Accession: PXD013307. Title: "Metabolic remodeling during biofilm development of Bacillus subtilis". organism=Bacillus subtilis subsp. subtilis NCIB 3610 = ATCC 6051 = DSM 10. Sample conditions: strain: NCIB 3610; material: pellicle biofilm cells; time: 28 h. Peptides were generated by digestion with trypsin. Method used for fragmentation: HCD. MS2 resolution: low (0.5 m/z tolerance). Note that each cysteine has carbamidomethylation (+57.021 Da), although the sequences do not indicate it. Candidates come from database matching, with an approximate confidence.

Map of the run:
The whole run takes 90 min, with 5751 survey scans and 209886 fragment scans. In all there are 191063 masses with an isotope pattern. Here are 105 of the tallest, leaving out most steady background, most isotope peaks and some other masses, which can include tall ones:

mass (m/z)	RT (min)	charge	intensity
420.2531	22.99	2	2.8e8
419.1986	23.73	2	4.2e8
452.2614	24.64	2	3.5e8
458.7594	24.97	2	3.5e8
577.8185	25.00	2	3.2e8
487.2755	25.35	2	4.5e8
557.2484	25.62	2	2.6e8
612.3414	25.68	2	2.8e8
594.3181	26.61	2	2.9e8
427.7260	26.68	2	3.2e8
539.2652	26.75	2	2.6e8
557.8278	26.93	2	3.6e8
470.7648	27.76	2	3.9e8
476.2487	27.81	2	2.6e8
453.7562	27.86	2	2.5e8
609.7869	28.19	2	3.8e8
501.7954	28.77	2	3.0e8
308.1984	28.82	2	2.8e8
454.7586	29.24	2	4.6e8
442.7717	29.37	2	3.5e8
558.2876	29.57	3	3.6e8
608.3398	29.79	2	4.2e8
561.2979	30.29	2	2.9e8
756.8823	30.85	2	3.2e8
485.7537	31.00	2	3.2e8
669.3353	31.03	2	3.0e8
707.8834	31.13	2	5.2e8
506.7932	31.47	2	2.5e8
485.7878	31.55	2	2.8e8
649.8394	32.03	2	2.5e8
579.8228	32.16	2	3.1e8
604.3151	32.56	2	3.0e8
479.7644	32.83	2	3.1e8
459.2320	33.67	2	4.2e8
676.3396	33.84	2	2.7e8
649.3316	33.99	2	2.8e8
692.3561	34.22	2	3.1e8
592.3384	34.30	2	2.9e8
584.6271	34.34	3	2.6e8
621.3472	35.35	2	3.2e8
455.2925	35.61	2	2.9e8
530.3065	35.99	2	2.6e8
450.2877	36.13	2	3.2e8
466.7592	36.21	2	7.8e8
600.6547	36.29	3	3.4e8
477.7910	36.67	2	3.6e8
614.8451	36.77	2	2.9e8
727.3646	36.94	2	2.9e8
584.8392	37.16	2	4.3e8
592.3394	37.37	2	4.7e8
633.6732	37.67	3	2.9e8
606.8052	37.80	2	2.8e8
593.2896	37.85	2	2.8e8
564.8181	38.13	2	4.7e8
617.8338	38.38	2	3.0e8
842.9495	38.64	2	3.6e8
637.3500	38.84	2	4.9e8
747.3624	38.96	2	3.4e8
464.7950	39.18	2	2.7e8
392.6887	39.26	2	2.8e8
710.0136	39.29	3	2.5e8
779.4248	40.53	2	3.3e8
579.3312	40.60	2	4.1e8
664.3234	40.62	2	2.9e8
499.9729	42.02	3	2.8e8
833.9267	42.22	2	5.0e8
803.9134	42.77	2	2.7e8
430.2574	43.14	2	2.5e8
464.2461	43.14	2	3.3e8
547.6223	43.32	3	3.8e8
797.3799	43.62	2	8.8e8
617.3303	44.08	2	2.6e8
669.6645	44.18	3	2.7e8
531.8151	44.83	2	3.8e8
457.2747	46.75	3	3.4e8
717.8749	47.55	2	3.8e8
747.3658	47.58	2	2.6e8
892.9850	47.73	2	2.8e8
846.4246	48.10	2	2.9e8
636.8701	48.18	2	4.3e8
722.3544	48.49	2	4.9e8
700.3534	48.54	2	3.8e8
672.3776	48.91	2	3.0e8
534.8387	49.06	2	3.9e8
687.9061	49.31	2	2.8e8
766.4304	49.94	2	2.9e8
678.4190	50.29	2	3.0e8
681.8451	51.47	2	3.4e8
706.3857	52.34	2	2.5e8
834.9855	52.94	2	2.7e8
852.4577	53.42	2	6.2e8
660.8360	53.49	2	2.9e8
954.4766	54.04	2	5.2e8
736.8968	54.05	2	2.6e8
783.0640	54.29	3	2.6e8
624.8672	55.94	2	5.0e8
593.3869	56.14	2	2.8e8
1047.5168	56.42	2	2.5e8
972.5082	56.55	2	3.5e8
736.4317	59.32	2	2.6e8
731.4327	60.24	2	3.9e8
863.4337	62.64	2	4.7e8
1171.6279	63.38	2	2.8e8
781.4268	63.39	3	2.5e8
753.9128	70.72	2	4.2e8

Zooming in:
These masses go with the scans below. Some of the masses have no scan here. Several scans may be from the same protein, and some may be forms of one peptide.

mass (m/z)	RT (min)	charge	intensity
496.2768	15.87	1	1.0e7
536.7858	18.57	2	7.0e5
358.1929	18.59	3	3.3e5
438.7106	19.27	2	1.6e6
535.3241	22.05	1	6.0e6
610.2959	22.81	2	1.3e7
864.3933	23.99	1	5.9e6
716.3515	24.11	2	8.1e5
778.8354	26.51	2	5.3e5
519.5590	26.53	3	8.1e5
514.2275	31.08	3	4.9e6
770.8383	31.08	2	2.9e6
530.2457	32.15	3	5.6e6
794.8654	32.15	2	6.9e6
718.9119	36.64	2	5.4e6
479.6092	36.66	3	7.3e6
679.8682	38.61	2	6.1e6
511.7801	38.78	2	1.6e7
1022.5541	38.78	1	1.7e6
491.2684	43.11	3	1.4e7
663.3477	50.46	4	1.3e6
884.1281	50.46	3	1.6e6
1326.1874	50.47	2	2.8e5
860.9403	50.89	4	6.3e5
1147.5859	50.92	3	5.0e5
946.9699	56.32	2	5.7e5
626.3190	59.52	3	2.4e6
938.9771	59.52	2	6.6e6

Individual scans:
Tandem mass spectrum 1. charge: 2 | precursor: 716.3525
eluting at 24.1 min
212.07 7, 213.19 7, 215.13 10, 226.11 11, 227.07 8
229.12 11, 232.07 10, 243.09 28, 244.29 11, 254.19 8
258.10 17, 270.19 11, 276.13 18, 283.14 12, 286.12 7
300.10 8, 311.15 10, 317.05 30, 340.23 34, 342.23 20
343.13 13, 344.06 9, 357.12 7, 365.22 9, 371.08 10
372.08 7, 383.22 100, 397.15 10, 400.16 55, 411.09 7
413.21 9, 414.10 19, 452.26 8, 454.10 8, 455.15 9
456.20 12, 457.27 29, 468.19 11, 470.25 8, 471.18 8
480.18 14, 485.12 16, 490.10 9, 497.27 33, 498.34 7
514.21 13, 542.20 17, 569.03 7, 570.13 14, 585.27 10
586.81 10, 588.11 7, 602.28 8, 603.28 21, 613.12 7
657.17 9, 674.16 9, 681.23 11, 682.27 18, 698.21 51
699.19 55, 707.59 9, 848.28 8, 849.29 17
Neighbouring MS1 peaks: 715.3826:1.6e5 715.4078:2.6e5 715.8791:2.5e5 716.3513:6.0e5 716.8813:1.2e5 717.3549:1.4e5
Identified fragments: none
Peptide matches: not identified

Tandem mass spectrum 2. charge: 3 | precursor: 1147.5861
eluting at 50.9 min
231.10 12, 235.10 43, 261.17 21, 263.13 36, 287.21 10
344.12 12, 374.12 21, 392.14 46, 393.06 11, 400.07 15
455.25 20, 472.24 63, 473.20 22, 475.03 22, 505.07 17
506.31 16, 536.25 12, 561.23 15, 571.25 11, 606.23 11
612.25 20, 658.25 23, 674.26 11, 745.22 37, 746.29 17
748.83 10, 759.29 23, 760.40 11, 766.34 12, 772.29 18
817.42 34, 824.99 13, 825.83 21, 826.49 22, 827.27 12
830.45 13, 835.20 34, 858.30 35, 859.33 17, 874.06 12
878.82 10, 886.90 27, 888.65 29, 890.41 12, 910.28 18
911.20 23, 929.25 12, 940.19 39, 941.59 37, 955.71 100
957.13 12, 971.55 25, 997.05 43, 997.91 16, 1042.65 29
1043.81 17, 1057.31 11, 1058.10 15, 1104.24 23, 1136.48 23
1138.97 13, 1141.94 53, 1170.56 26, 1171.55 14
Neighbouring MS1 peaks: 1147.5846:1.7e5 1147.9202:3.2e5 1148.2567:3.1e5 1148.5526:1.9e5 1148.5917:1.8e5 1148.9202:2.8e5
Identified fragments:
y4 472.24
y5 571.25
y6 658.25
y7 745.22
y8 858.30
y9 971.55
y10 1042.65
y15 2+ 835.20
y17 2+ 940.19
y18 2+ 997.05
b2 263.13
b3 392.14
b4 505.07
b5 606.23
b9 1057.31
b14 2+ 830.45
b15 2+ 886.90
b16 2+ 955.71
y4-NH3 455.25
b3-H2O 374.12
a2 235.10
b19 2+ or y20 2+ 1136.48
y11 or b10 1170.56
precursor-H2O 3+ 1141.94
b3 M+1 393.06
y4 M+1 473.20
y7 M+1 746.29
y8 M+1 859.33
y10 M+1 1043.81
Peptide matches:
1. MMELTGKHELYDNPLHPYTQALLSSVPVTR 99%
From: Oligopeptide transport ATP-binding protein AppF (appF, P42065)

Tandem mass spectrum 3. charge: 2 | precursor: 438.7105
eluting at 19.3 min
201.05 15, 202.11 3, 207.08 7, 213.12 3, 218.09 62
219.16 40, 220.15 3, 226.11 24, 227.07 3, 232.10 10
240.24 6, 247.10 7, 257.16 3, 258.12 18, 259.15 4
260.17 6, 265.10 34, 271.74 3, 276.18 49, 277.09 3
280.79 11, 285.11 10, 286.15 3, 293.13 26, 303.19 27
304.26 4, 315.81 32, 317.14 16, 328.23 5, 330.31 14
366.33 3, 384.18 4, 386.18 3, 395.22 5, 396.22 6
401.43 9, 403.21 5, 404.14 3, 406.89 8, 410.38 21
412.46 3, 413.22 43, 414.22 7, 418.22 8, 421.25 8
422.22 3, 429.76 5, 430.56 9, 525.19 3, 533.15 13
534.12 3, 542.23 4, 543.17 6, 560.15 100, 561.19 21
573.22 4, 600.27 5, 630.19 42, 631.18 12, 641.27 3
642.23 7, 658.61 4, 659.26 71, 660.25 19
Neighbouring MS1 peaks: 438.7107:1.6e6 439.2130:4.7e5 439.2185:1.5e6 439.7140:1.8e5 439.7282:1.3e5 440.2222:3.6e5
Identified fragments:
y2 276.18
y3 413.22
y4 560.15
y4 2+ 280.79
y5 659.26
y5 2+ 330.31
y6 2+ 410.38
b2 218.09
b3 317.14
y2-H2O 258.12
y3-H2O 395.22
y3-NH3 396.22
b2-NH3 201.05
y3 M+1 414.22
y4 M+1 561.19
y5 M+1 660.25
Peptide matches:
1. GCVFHTR 99%
From: Oligopeptide transport ATP-binding protein AppF (appF, P42065)

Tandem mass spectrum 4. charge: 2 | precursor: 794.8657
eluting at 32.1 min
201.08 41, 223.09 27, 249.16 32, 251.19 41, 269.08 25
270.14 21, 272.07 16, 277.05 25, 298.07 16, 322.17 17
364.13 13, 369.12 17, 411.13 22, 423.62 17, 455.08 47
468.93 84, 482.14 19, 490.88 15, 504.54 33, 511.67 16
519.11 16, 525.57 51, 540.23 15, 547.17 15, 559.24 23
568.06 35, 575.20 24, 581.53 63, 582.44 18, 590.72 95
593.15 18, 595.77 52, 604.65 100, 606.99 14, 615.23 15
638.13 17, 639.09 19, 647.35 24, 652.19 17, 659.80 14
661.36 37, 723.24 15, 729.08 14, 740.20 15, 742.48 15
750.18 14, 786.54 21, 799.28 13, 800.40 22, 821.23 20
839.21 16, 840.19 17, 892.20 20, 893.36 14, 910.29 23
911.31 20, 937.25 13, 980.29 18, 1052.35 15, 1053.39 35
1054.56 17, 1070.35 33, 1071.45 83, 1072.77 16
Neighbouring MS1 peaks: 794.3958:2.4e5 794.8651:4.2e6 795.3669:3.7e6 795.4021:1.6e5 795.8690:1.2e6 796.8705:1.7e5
Identified fragments:
y2 269.08
y4 519.11
y6 750.18
b2 201.08
b3 272.07
b4 369.12
b6 593.15
b7 740.20
b8 839.21
b9 910.29
b10 1070.35
y3-H2O 364.13
b6-H2O 575.20
b10-H2O 1052.35
Peptide matches:
1. EAAPSHFVACHLYS 99%
From: Oligopeptide transport ATP-binding protein AppF (appF, P42065)

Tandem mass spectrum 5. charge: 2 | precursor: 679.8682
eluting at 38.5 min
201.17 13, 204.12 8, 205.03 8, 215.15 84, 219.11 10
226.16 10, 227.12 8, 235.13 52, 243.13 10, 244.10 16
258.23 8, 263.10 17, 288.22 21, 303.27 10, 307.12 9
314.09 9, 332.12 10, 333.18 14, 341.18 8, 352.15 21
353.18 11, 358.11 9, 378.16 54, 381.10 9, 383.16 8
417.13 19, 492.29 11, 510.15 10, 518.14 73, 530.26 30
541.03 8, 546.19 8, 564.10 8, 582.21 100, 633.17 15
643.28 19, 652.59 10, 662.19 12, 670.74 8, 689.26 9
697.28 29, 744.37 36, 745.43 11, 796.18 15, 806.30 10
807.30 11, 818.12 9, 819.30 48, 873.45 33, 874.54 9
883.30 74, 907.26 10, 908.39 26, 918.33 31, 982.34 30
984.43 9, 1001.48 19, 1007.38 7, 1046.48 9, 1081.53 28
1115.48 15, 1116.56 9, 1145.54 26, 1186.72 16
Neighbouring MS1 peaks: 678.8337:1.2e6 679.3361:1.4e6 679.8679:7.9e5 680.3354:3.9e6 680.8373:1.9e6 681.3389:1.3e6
Identified fragments:
y2 288.22
y3 417.13
y4 530.26
y5 643.28
y6 744.37
y7 873.45
y8 1001.48
y9 1115.48
y10 1186.72
b3 244.10
b4 358.11
y8-NH3 984.43
b4-NH3 341.18
precursor-H2O 2+ 670.74
y6 M+1 745.43
y7 M+1 874.54
y9 M+1 1116.56
Peptide matches:
1. TAANQETILELR 99%
From: Oligopeptide transport ATP-binding protein AppF (appF, P42065)

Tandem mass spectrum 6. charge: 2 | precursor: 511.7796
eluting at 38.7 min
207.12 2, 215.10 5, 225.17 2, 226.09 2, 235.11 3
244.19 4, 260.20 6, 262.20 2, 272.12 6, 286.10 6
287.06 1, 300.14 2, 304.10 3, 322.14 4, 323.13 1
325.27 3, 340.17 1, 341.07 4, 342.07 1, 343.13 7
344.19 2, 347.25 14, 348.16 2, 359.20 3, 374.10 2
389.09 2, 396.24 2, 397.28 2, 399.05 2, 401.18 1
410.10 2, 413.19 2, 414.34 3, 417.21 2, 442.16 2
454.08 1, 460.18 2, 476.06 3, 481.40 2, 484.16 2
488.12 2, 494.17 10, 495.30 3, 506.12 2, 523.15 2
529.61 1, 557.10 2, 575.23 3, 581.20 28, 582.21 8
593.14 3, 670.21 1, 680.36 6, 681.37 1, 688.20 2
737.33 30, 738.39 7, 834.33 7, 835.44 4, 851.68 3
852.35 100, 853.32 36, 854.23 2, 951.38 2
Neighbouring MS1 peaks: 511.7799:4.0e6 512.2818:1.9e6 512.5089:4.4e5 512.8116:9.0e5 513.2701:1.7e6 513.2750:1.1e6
Identified fragments:
y2 260.20
y3 347.25
y4 494.17
y5 581.20
y6 680.36
y7 737.33
y8 852.35
b3 286.10
b4 343.13
y8-H2O 834.33
b4-H2O 325.27
y4 M+1 495.30
y5 M+1 582.21
y6 M+1 681.37
y7 M+1 738.39
y8 M+1 853.32
Peptide matches:
1. AVDGVSFSLK 99%
From: Oligopeptide transport ATP-binding protein AppF (appF, P42065)

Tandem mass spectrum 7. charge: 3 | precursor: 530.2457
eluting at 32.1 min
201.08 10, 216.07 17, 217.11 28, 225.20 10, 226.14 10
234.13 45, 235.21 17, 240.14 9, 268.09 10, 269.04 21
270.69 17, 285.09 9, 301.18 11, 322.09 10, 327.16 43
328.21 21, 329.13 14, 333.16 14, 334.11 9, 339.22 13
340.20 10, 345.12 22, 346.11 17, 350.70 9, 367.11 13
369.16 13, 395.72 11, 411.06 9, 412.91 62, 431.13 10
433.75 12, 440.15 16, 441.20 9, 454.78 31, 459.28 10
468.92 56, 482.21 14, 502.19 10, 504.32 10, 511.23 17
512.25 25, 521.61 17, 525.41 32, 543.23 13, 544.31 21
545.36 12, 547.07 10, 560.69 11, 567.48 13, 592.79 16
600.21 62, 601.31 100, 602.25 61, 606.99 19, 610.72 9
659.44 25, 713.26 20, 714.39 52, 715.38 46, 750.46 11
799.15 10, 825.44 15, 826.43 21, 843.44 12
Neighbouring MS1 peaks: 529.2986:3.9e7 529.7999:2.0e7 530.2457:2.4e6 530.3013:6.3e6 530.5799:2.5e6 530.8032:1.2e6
Same neutral mass as scan 4, in a different charge state and at about the same time. Recurring here: scan 4's b2, b4, y2 and y6.
Identified fragments:
y2 269.04
y6 750.46
y9 2+ 567.48
y10 2+ 610.72
y11 2+ 659.44
b2 201.08
b4 369.16
Peptide matches:
1. EAAPSHFVACHLYS 90%
From: Oligopeptide transport ATP-binding protein AppF (appF, P42065)

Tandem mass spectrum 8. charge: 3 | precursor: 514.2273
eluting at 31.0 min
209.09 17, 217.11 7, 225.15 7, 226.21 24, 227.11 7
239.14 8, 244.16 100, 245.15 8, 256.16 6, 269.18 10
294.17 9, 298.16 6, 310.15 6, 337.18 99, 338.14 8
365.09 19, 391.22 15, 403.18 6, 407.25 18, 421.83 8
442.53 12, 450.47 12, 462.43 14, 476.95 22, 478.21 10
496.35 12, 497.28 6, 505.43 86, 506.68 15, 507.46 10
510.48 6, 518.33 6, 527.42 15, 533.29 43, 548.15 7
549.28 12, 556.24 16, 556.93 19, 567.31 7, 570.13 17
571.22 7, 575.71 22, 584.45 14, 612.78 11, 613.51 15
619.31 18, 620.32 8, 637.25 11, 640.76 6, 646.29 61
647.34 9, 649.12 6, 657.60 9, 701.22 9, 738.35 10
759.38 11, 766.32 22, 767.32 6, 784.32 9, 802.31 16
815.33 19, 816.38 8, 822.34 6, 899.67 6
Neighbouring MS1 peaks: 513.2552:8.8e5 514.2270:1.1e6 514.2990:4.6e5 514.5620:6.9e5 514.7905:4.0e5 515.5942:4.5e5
Identified fragments:
y3 407.25
y4 570.13
y5 701.22
y6 815.33
y7 2+ 476.95
y8 2+ 527.42
y9 2+ 584.45
y8-H2O 2+ 518.33
b2-H2O 209.09
b7-H2O 822.34
y6 M+1 816.38
Peptide matches:
1. EPFNTHNMYTMR 90%
From: Oligopeptide transport ATP-binding protein AppF (appF, P42065)

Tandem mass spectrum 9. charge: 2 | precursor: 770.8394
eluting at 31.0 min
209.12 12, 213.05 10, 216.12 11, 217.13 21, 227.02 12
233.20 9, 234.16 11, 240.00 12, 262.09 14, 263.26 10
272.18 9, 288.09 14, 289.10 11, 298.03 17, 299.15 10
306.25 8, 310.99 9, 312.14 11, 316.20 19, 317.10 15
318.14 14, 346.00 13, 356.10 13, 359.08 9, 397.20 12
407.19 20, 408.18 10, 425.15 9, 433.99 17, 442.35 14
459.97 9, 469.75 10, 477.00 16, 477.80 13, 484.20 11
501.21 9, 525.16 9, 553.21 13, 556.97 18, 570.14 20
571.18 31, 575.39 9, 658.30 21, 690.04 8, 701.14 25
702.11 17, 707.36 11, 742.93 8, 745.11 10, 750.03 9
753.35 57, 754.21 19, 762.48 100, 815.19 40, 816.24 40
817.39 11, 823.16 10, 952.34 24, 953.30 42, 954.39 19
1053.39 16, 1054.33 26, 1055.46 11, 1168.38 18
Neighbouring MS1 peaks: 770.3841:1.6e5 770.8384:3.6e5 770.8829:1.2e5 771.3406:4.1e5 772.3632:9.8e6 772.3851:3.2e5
Same neutral mass as scan 8, in a different charge state and at about the same time. Shared peaks include scan 8's y3, y4, y5 and y6.
Identified fragments:
y2 306.25
y3 407.19
y4 570.14
y5 701.14
y6 815.19
y7 952.34
y8 1053.39
b2 227.02
y2-H2O 288.09
y4-NH3 553.21
b2-H2O 209.12
b3-H2O 356.10
b5-H2O 571.18
b7-NH3 823.16
b8-H2O 953.30
a3 346.00
b8-H2O M+1 954.39
Peptide matches:
1. EPFNTHNMYTMR 99%
From: Oligopeptide transport ATP-binding protein AppF (appF, P42065)

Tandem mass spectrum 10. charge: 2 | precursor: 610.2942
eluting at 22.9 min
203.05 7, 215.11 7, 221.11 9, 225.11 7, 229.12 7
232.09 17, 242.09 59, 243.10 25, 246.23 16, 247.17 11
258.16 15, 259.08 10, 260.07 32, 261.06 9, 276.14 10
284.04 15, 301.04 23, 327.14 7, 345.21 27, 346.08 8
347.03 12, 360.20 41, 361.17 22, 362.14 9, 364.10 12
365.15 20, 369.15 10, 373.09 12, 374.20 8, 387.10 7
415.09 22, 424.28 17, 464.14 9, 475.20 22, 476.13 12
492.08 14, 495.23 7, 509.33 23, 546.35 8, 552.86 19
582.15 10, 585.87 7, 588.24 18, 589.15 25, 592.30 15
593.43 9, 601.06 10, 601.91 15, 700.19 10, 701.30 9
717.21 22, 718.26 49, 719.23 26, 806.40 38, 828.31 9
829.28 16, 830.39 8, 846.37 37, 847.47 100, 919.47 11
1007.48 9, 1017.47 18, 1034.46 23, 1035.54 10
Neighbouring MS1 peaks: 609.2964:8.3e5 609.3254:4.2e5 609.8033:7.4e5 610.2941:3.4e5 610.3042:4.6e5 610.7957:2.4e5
Identified fragments:
y2 276.14
y4 492.08
y6 2+ 360.20
y7 806.40
y8 919.47
y9 1034.46
b3 301.04
y2-H2O 258.16
y3-H2O 387.10
y4-NH3 475.20
y5-NH3 588.24
y9-NH3 1017.47
b3-NH3 284.04
y9 M+1 1035.54
Peptide matches:
1. GQDISNLSEEK 99%
From: Oligopeptide transport ATP-binding protein AppF (appF, P42065)

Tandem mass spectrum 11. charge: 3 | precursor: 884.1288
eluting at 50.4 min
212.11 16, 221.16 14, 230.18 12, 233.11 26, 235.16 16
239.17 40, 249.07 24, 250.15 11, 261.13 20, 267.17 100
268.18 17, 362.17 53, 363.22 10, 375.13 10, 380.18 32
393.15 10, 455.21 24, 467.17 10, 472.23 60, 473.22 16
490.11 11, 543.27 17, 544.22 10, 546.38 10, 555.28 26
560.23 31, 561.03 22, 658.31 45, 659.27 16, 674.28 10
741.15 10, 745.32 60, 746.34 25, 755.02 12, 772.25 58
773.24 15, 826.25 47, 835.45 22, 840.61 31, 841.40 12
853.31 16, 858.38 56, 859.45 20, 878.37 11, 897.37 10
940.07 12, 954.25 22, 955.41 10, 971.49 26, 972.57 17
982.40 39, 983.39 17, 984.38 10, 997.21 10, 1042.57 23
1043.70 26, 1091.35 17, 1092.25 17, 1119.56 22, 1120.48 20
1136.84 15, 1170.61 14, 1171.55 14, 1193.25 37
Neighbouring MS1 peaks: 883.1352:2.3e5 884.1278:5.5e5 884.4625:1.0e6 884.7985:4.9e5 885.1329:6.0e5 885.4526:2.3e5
Against scan 2, this peptide measures about 790.37 Da lighter. The peaks in common include scan 2's y4, y6, y7, y8, y9, y10, y15 2+ and y17 2+. Moved by the same mass, divided by the ion's charge: that scan's b9 to 267.17 (b2 here), b16 2+ to 560.23 (b9 2+ here).
Identified fragments:
y3 375.13
y4 472.23
y6 658.31
y7 745.32
y8 858.38
y9 971.49
y10 1042.57
y11 1170.61
y15 2+ 835.45
y17 2+ 940.07
b2 267.17
b3 380.18
b4 543.27
b6 772.25
b8 982.40
b9 1119.56
b9 2+ 560.23
b14 2+ 840.61
b15 2+ 897.37
y4-NH3 455.21
b2-H2O 249.07
b3-H2O 362.17
a2 239.17
y18 2+ or b17 2+ 997.21
precursor-H2O 3+ 878.37
b3-H2O M+1 363.22
y4 M+1 473.22
y6 M+1 659.27
y7 M+1 746.34
b6 M+1 773.24
y8 M+1 859.45
y9 M+1 972.57
b8 M+1 983.39
Peptide matches:
1. HELYDNPLHPYTQALLSSVPVTR 99%
From: Oligopeptide transport ATP-binding protein AppF (appF, P42065)

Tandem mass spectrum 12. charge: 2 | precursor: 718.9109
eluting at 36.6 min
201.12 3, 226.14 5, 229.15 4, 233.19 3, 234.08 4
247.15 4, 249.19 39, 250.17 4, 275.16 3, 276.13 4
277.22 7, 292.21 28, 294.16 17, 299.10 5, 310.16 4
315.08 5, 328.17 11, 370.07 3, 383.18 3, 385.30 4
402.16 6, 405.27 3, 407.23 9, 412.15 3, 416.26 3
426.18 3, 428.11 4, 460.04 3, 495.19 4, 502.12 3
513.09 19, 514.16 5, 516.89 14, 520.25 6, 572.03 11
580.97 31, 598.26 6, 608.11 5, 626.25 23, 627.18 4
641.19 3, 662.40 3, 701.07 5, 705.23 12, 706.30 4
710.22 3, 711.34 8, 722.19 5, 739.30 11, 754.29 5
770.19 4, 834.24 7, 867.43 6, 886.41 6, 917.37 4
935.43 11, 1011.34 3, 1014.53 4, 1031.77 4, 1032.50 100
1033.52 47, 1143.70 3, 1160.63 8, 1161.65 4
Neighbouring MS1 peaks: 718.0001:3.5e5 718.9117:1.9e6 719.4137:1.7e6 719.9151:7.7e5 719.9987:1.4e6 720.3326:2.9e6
Identified fragments:
y2 294.16
y3 407.23
y4 520.25
y6 705.23
y8 935.43
y9 1032.50
y9 2+ 516.89
y10 1160.63
y10 2+ 580.97
y11 2+ 662.40
b3 405.27
b8 917.37
y2-H2O 276.13
y9-H2O 1014.53
a2 249.19
y10-H2O 2+ or b10 2+ 572.03
y6 M+1 706.30
y9 M+1 1033.52
y10 M+1 1161.65
Peptide matches:
1. LYKPTEGQILFK 99%
From: Oligopeptide transport ATP-binding protein AppF (appF, P42065)

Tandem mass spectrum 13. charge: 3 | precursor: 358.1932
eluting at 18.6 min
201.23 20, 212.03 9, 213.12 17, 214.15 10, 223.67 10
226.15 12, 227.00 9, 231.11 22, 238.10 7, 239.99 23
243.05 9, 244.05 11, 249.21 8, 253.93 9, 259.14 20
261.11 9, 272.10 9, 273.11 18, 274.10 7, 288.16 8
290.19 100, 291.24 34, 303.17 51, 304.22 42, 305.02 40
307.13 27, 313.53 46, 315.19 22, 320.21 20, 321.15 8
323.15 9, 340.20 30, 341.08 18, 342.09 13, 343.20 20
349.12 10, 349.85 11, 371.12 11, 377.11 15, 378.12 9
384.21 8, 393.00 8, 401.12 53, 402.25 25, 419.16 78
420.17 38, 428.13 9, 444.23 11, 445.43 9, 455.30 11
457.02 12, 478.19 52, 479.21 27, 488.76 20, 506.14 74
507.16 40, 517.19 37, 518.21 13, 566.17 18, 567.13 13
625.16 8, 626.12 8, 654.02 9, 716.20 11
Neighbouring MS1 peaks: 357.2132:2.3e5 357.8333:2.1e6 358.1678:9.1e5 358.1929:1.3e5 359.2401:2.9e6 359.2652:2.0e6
Identified fragments:
y2 307.13
y4 517.19
y4 2+ 259.14
y5 2+ 323.15
y8 2+ 457.02
b4 428.13
y4 M+1 518.21
Peptide matches:
1. CPVAKPICK 99%
From: Oligopeptide transport ATP-binding protein AppF (appF, P42065)

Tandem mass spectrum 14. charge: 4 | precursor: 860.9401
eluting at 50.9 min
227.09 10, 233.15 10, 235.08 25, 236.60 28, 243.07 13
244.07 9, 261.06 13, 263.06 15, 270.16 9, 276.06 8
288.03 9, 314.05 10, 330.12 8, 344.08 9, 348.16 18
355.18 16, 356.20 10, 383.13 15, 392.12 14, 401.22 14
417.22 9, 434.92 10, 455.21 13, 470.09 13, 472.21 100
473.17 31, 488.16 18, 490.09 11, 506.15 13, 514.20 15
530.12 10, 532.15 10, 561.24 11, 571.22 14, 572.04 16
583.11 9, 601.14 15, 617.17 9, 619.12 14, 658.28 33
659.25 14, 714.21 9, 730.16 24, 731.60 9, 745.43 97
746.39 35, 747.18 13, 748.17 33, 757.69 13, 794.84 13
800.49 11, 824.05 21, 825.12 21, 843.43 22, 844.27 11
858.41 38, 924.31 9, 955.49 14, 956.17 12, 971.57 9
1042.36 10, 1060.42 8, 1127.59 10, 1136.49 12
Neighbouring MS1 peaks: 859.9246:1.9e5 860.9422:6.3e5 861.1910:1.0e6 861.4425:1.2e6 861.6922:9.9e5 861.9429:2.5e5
The same neutral mass as scan 2, at another charge and at about the same time. Recurring here: that scan's b3, b16 2+, y4, y5, y6, y7, y8 and y9.
Identified fragments:
y2 276.06
y4 472.21
y4 2+ 236.60
y5 571.22
y6 658.28
y7 745.43
y8 858.41
y9 971.57
b2 263.06
b3 392.12
b16 2+ 955.49
y4-NH3 455.21
a2 235.08
y20 2+ or b19 2+ 1136.49
y4 M+1 473.17
y6 M+1 659.25
y7 M+1 746.39
Peptide matches:
1. MMELTGKHELYDNPLHPYTQALLSSVPVTR 90%
From: Oligopeptide transport ATP-binding protein AppF (appF, P42065)

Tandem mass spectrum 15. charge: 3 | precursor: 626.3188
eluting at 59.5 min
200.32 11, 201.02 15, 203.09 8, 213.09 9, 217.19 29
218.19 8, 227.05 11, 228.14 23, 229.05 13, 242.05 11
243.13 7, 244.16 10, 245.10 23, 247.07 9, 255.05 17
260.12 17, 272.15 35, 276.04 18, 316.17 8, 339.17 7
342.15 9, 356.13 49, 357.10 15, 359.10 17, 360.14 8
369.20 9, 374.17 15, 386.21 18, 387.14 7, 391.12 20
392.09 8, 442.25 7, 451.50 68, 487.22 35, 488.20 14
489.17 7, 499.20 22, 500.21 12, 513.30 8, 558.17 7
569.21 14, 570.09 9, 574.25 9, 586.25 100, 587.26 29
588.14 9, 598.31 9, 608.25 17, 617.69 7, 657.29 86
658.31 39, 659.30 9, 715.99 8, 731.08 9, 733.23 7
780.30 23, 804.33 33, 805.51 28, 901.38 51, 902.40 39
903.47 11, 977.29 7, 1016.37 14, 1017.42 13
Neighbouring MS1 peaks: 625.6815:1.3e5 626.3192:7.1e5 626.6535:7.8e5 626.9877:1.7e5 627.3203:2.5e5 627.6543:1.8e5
Identified fragments:
y2 272.15
y3 386.21
y4 499.20
y6 657.29
y7 804.33
y8 901.38
y8 2+ 451.50
y9 1016.37
b2 228.14
b3 356.13
b4 487.22
b6 733.23
y2-NH3 255.05
y8-H2O 2+ 442.25
b3-NH3 339.17
a5 558.17
b5-NH3 or y5-NH3 569.21
y5 or b5 586.25
b3 M+1 357.10
b4 M+1 488.20
y6 M+1 658.31
Peptide matches:
1. NIQMVFQDPFASLNPR 99%
From: Oligopeptide transport ATP-binding protein AppF (appF, P42065)

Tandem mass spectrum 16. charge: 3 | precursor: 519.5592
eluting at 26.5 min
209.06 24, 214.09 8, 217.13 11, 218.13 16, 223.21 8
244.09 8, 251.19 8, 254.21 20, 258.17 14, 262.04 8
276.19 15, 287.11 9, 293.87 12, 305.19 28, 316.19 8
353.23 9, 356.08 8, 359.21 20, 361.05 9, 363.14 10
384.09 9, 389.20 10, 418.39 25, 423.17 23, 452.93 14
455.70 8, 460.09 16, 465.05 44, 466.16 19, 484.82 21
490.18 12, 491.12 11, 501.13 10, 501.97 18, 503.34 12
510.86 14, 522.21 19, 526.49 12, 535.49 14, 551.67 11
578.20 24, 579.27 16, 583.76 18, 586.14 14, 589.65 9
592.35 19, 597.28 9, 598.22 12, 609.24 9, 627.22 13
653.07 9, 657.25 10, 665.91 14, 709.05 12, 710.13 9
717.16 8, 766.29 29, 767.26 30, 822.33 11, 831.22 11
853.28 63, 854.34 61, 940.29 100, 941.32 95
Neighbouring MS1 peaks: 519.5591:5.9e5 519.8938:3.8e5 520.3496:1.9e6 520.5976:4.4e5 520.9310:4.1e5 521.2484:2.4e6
Against scan 9, the neutral mass is about 15.99 Da heavier. Moved by the same mass: scan 9's y3 to 423.17, y4 to 586.14, y5 to 717.16, y6 to 831.22.
Identified fragments:
y3 423.17
y4 586.14
y5 717.16
y6 831.22
y7 2+ 484.82
y8 2+ 535.49
y9 2+ 592.35
y10 2+ 665.91
b2-H2O 209.06
Peptide matches:
1. EPFNTHNMYTM(+15.99)R 98%
From: Oligopeptide transport ATP-binding protein AppF (appF, P42065)

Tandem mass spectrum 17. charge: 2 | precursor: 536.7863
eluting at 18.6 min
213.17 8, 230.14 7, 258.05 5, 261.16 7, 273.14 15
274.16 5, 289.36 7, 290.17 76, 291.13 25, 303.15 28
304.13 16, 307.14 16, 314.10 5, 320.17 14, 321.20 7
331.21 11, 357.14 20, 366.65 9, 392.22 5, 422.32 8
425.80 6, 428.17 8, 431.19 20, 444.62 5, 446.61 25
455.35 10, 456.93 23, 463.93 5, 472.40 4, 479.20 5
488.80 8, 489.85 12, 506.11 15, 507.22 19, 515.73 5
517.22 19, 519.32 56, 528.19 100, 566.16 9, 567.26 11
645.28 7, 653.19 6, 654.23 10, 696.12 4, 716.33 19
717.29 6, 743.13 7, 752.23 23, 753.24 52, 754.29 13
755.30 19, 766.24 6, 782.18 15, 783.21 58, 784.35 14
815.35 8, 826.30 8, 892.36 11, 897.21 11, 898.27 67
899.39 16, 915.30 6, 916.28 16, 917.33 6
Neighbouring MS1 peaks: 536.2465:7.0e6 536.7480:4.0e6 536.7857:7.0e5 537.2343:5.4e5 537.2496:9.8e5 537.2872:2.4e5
Same neutral mass as scan 13, at another charge and at about the same time. Shared peaks include scan 13's b4, y2, y4 and y8 2+.
Identified fragments:
y2 307.14
y4 517.22
y5 645.28
y6 716.33
y7 815.35
y8 2+ 456.93
b2 258.05
b3 357.14
b4 428.17
b6 653.19
b7 766.24
y2-NH3 290.17
a2 230.14
precursor-H2O 2+ 528.19
y6 M+1 717.29
Peptide matches:
1. CPVAKPICK 99%
From: Oligopeptide transport ATP-binding protein AppF (appF, P42065)

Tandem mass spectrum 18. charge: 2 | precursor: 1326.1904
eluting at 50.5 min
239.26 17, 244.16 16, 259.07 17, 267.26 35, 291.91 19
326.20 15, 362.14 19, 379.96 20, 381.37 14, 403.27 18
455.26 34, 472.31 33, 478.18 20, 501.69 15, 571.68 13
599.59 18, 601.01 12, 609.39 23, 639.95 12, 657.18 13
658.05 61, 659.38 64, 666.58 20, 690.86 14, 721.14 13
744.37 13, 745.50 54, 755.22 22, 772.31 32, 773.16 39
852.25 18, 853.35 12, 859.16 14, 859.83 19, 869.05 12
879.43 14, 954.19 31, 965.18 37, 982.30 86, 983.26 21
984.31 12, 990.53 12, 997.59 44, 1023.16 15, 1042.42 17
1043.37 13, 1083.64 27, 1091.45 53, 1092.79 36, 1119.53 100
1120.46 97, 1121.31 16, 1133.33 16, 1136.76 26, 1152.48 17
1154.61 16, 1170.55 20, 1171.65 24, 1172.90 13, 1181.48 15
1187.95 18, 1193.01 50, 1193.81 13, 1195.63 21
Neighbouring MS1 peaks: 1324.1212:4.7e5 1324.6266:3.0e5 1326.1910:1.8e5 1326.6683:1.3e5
Relative to scan 11, the neutral mass is about 1.00 Da heavier. Recurring here: scan 11's b2, b3, y4, y7, y10 and y11.
Identified fragments:
y4 472.31
y7 745.50
y10 1042.42
y11 1170.55
y20 2+ 1136.76
y21 2+ 1193.01
b2 267.26
b3 379.96
b6 773.16
y2-NH3 259.07
b3-H2O 362.14
b6-H2O 755.22
b7-H2O 852.25
b5 or y6 658.05
y18 2+ or b17 2+ 997.59
y10 M+1 1043.37
Peptide matches:
1. HELYDN(+0.98)PLHPYTQALLSSVPVTR 55%
2. HELYDNPLHPYTQALLSSVPVTR picked at isotope +1 30%
From: Oligopeptide transport ATP-binding protein AppF (appF, P42065)

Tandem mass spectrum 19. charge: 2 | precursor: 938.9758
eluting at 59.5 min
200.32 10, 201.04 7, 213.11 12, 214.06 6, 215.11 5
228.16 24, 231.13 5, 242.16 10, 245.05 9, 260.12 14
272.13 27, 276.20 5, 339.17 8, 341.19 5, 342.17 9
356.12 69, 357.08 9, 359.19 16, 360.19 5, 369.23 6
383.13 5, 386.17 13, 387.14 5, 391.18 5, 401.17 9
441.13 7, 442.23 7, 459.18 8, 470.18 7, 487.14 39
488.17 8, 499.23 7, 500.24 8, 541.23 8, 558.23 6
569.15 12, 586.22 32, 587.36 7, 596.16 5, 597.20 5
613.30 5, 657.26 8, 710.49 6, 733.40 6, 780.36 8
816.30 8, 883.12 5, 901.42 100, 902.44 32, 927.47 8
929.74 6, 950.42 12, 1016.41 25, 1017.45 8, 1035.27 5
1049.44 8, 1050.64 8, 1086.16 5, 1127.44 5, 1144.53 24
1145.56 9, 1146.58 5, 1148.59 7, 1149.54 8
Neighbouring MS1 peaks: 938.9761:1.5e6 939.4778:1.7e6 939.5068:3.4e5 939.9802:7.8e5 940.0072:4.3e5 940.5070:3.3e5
Same neutral mass as scan 15, at another charge and at about the same time. The peaks in common include scan 15's b4, b6, y2, y3, y4, y6, y8 and y9.
Identified fragments:
y2 272.13
y3 386.17
y4 499.23
y6 657.26
y8 901.42
y9 1016.41
y10 1144.53
b2 228.16
b3 356.12
b4 487.14
b6 733.40
y10-NH3 1127.44
y14-H2O 2+ 816.30
b3-NH3 339.17
b4-NH3 470.18
a4 459.18
a5 558.23
b5-NH3 or y5-NH3 569.15
y5 or b5 586.22
b3 M+1 357.08
y3 M+1 387.14
b4 M+1 488.17
y8 M+1 902.44
y9 M+1 1017.45
y10 M+1 1145.56
Peptide matches:
1. NIQMVFQDPFASLNPR 99%
From: Oligopeptide transport ATP-binding protein AppF (appF, P42065)

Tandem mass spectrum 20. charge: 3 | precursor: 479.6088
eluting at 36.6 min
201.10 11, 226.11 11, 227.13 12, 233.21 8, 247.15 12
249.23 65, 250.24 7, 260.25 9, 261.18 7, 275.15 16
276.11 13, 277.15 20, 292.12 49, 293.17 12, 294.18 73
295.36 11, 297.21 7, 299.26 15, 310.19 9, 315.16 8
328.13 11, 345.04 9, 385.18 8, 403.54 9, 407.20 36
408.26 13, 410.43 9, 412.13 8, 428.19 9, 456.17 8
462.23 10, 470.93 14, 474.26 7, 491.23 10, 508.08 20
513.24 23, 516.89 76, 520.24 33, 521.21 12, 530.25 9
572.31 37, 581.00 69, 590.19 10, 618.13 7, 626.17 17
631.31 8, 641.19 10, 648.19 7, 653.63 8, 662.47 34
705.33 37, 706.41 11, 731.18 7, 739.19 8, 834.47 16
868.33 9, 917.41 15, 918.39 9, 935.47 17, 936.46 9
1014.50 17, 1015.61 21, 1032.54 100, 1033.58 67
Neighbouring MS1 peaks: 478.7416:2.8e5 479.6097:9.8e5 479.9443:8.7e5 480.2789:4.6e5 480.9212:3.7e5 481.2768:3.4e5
Same neutral mass as scan 12, at another charge and at about the same time. Recurring here: that scan's y3, y4, y6, y8, y9, y9 2+, y10 2+ and y11 2+.
Identified fragments:
y2 294.18
y3 407.20
y4 520.24
y6 705.33
y7 834.47
y8 935.47
y9 1032.54
y9 2+ 516.89
y10 2+ 581.00
y11 2+ 662.47
b2 277.15
b8 917.41
b10 2+ 572.31
y5-NH3 631.31
y9-H2O 1014.50
a2 249.23
y3 M+1 408.26
y4 M+1 521.21
y6 M+1 706.41
b8 M+1 918.39
y8 M+1 936.46
y9 M+1 1033.58
Peptide matches:
1. LYKPTEGQILFK 99%
From: Oligopeptide transport ATP-binding protein AppF (appF, P42065)

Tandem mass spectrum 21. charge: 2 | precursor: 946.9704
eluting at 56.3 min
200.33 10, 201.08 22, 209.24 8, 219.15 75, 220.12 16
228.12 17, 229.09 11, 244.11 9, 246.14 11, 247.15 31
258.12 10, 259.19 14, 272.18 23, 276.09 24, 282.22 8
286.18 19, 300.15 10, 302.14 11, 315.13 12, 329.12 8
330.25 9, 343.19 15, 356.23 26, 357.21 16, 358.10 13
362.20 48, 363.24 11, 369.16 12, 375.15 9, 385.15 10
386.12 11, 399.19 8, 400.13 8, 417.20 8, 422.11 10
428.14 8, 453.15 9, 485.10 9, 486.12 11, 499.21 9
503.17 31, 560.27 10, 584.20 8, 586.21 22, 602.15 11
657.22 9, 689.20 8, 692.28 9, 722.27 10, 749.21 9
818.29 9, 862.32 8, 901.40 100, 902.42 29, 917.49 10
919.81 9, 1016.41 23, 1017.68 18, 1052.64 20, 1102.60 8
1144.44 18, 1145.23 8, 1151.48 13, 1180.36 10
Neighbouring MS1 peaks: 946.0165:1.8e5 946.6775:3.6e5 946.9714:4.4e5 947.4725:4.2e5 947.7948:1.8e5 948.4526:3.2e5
Against scan 19, this peptide measures about 15.99 Da heavier. The peaks in common include scan 19's b3, y2, y3, y4, y6, y8, y9 and y10. Shifted by that mass: scan 19's b4 to 503.17, b6 to 749.21.
Identified fragments:
y2 272.18
y3 386.12
y4 499.21
y5 586.21
y6 657.22
y8 901.40
y9 1016.41
y10 1144.44
b2 228.12
b3 356.23
b4 503.17
b5 602.15
b6 749.21
y3-NH3 369.16
b4-H2O 485.10
b4-NH3 486.12
b5-H2O 584.20
y8 M+1 902.42
Peptide matches:
1. NIQM(+15.99)VFQDPFASLNPR 99%
From: Oligopeptide transport ATP-binding protein AppF (appF, P42065)

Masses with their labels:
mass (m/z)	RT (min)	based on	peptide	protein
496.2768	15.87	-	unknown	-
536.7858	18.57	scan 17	CPVAKPICK	appF
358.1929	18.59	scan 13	CPVAKPICK	appF
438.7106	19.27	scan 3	GCVFHTR	appF
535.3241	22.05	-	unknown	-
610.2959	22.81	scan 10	GQDISNLSEEK	appF
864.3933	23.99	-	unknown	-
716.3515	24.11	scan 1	unknown	-
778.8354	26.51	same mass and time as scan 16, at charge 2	EPFNTHNMYTM(+15.99)R	appF
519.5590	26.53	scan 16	EPFNTHNMYTM(+15.99)R	appF
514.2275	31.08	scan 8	EPFNTHNMYTMR	appF
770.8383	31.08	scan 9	EPFNTHNMYTMR	appF
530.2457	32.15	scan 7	EAAPSHFVACHLYS	appF
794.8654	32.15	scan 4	EAAPSHFVACHLYS	appF
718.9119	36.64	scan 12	LYKPTEGQILFK	appF
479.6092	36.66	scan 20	LYKPTEGQILFK	appF
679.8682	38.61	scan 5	TAANQETILELR	appF
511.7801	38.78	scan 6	AVDGVSFSLK	appF
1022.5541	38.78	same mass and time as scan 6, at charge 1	AVDGVSFSLK	appF
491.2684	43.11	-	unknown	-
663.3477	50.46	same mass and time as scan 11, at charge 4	HELYDNPLHPYTQALLSSVPVTR	appF
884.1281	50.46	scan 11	HELYDNPLHPYTQALLSSVPVTR	appF
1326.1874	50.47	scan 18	HELYDN(+0.98)PLHPYTQALLSSVPVTR (uncertain)	appF
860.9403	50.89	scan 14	MMELTGKHELYDNPLHPYTQALLSSVPVTR	appF
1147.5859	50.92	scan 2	MMELTGKHELYDNPLHPYTQALLSSVPVTR	appF
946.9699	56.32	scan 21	NIQM(+15.99)VFQDPFASLNPR	appF
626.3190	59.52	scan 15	NIQMVFQDPFASLNPR	appF
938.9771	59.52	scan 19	NIQMVFQDPFASLNPR	appF

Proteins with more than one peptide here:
- Scans 2, 3, 4, 5, 6, 7, 8, 9, 10, 11, 12, 13, 14, 15, 16, 17, 18, 19, 20 and 21: 11 peptides of Oligopeptide transport ATP-binding protein AppF (appF, P42065). These scans cover residues 2-13, 35-44, 69-91, 99-114, 123-134, 239-268, 293-308 and 316-329 of its 329 residues.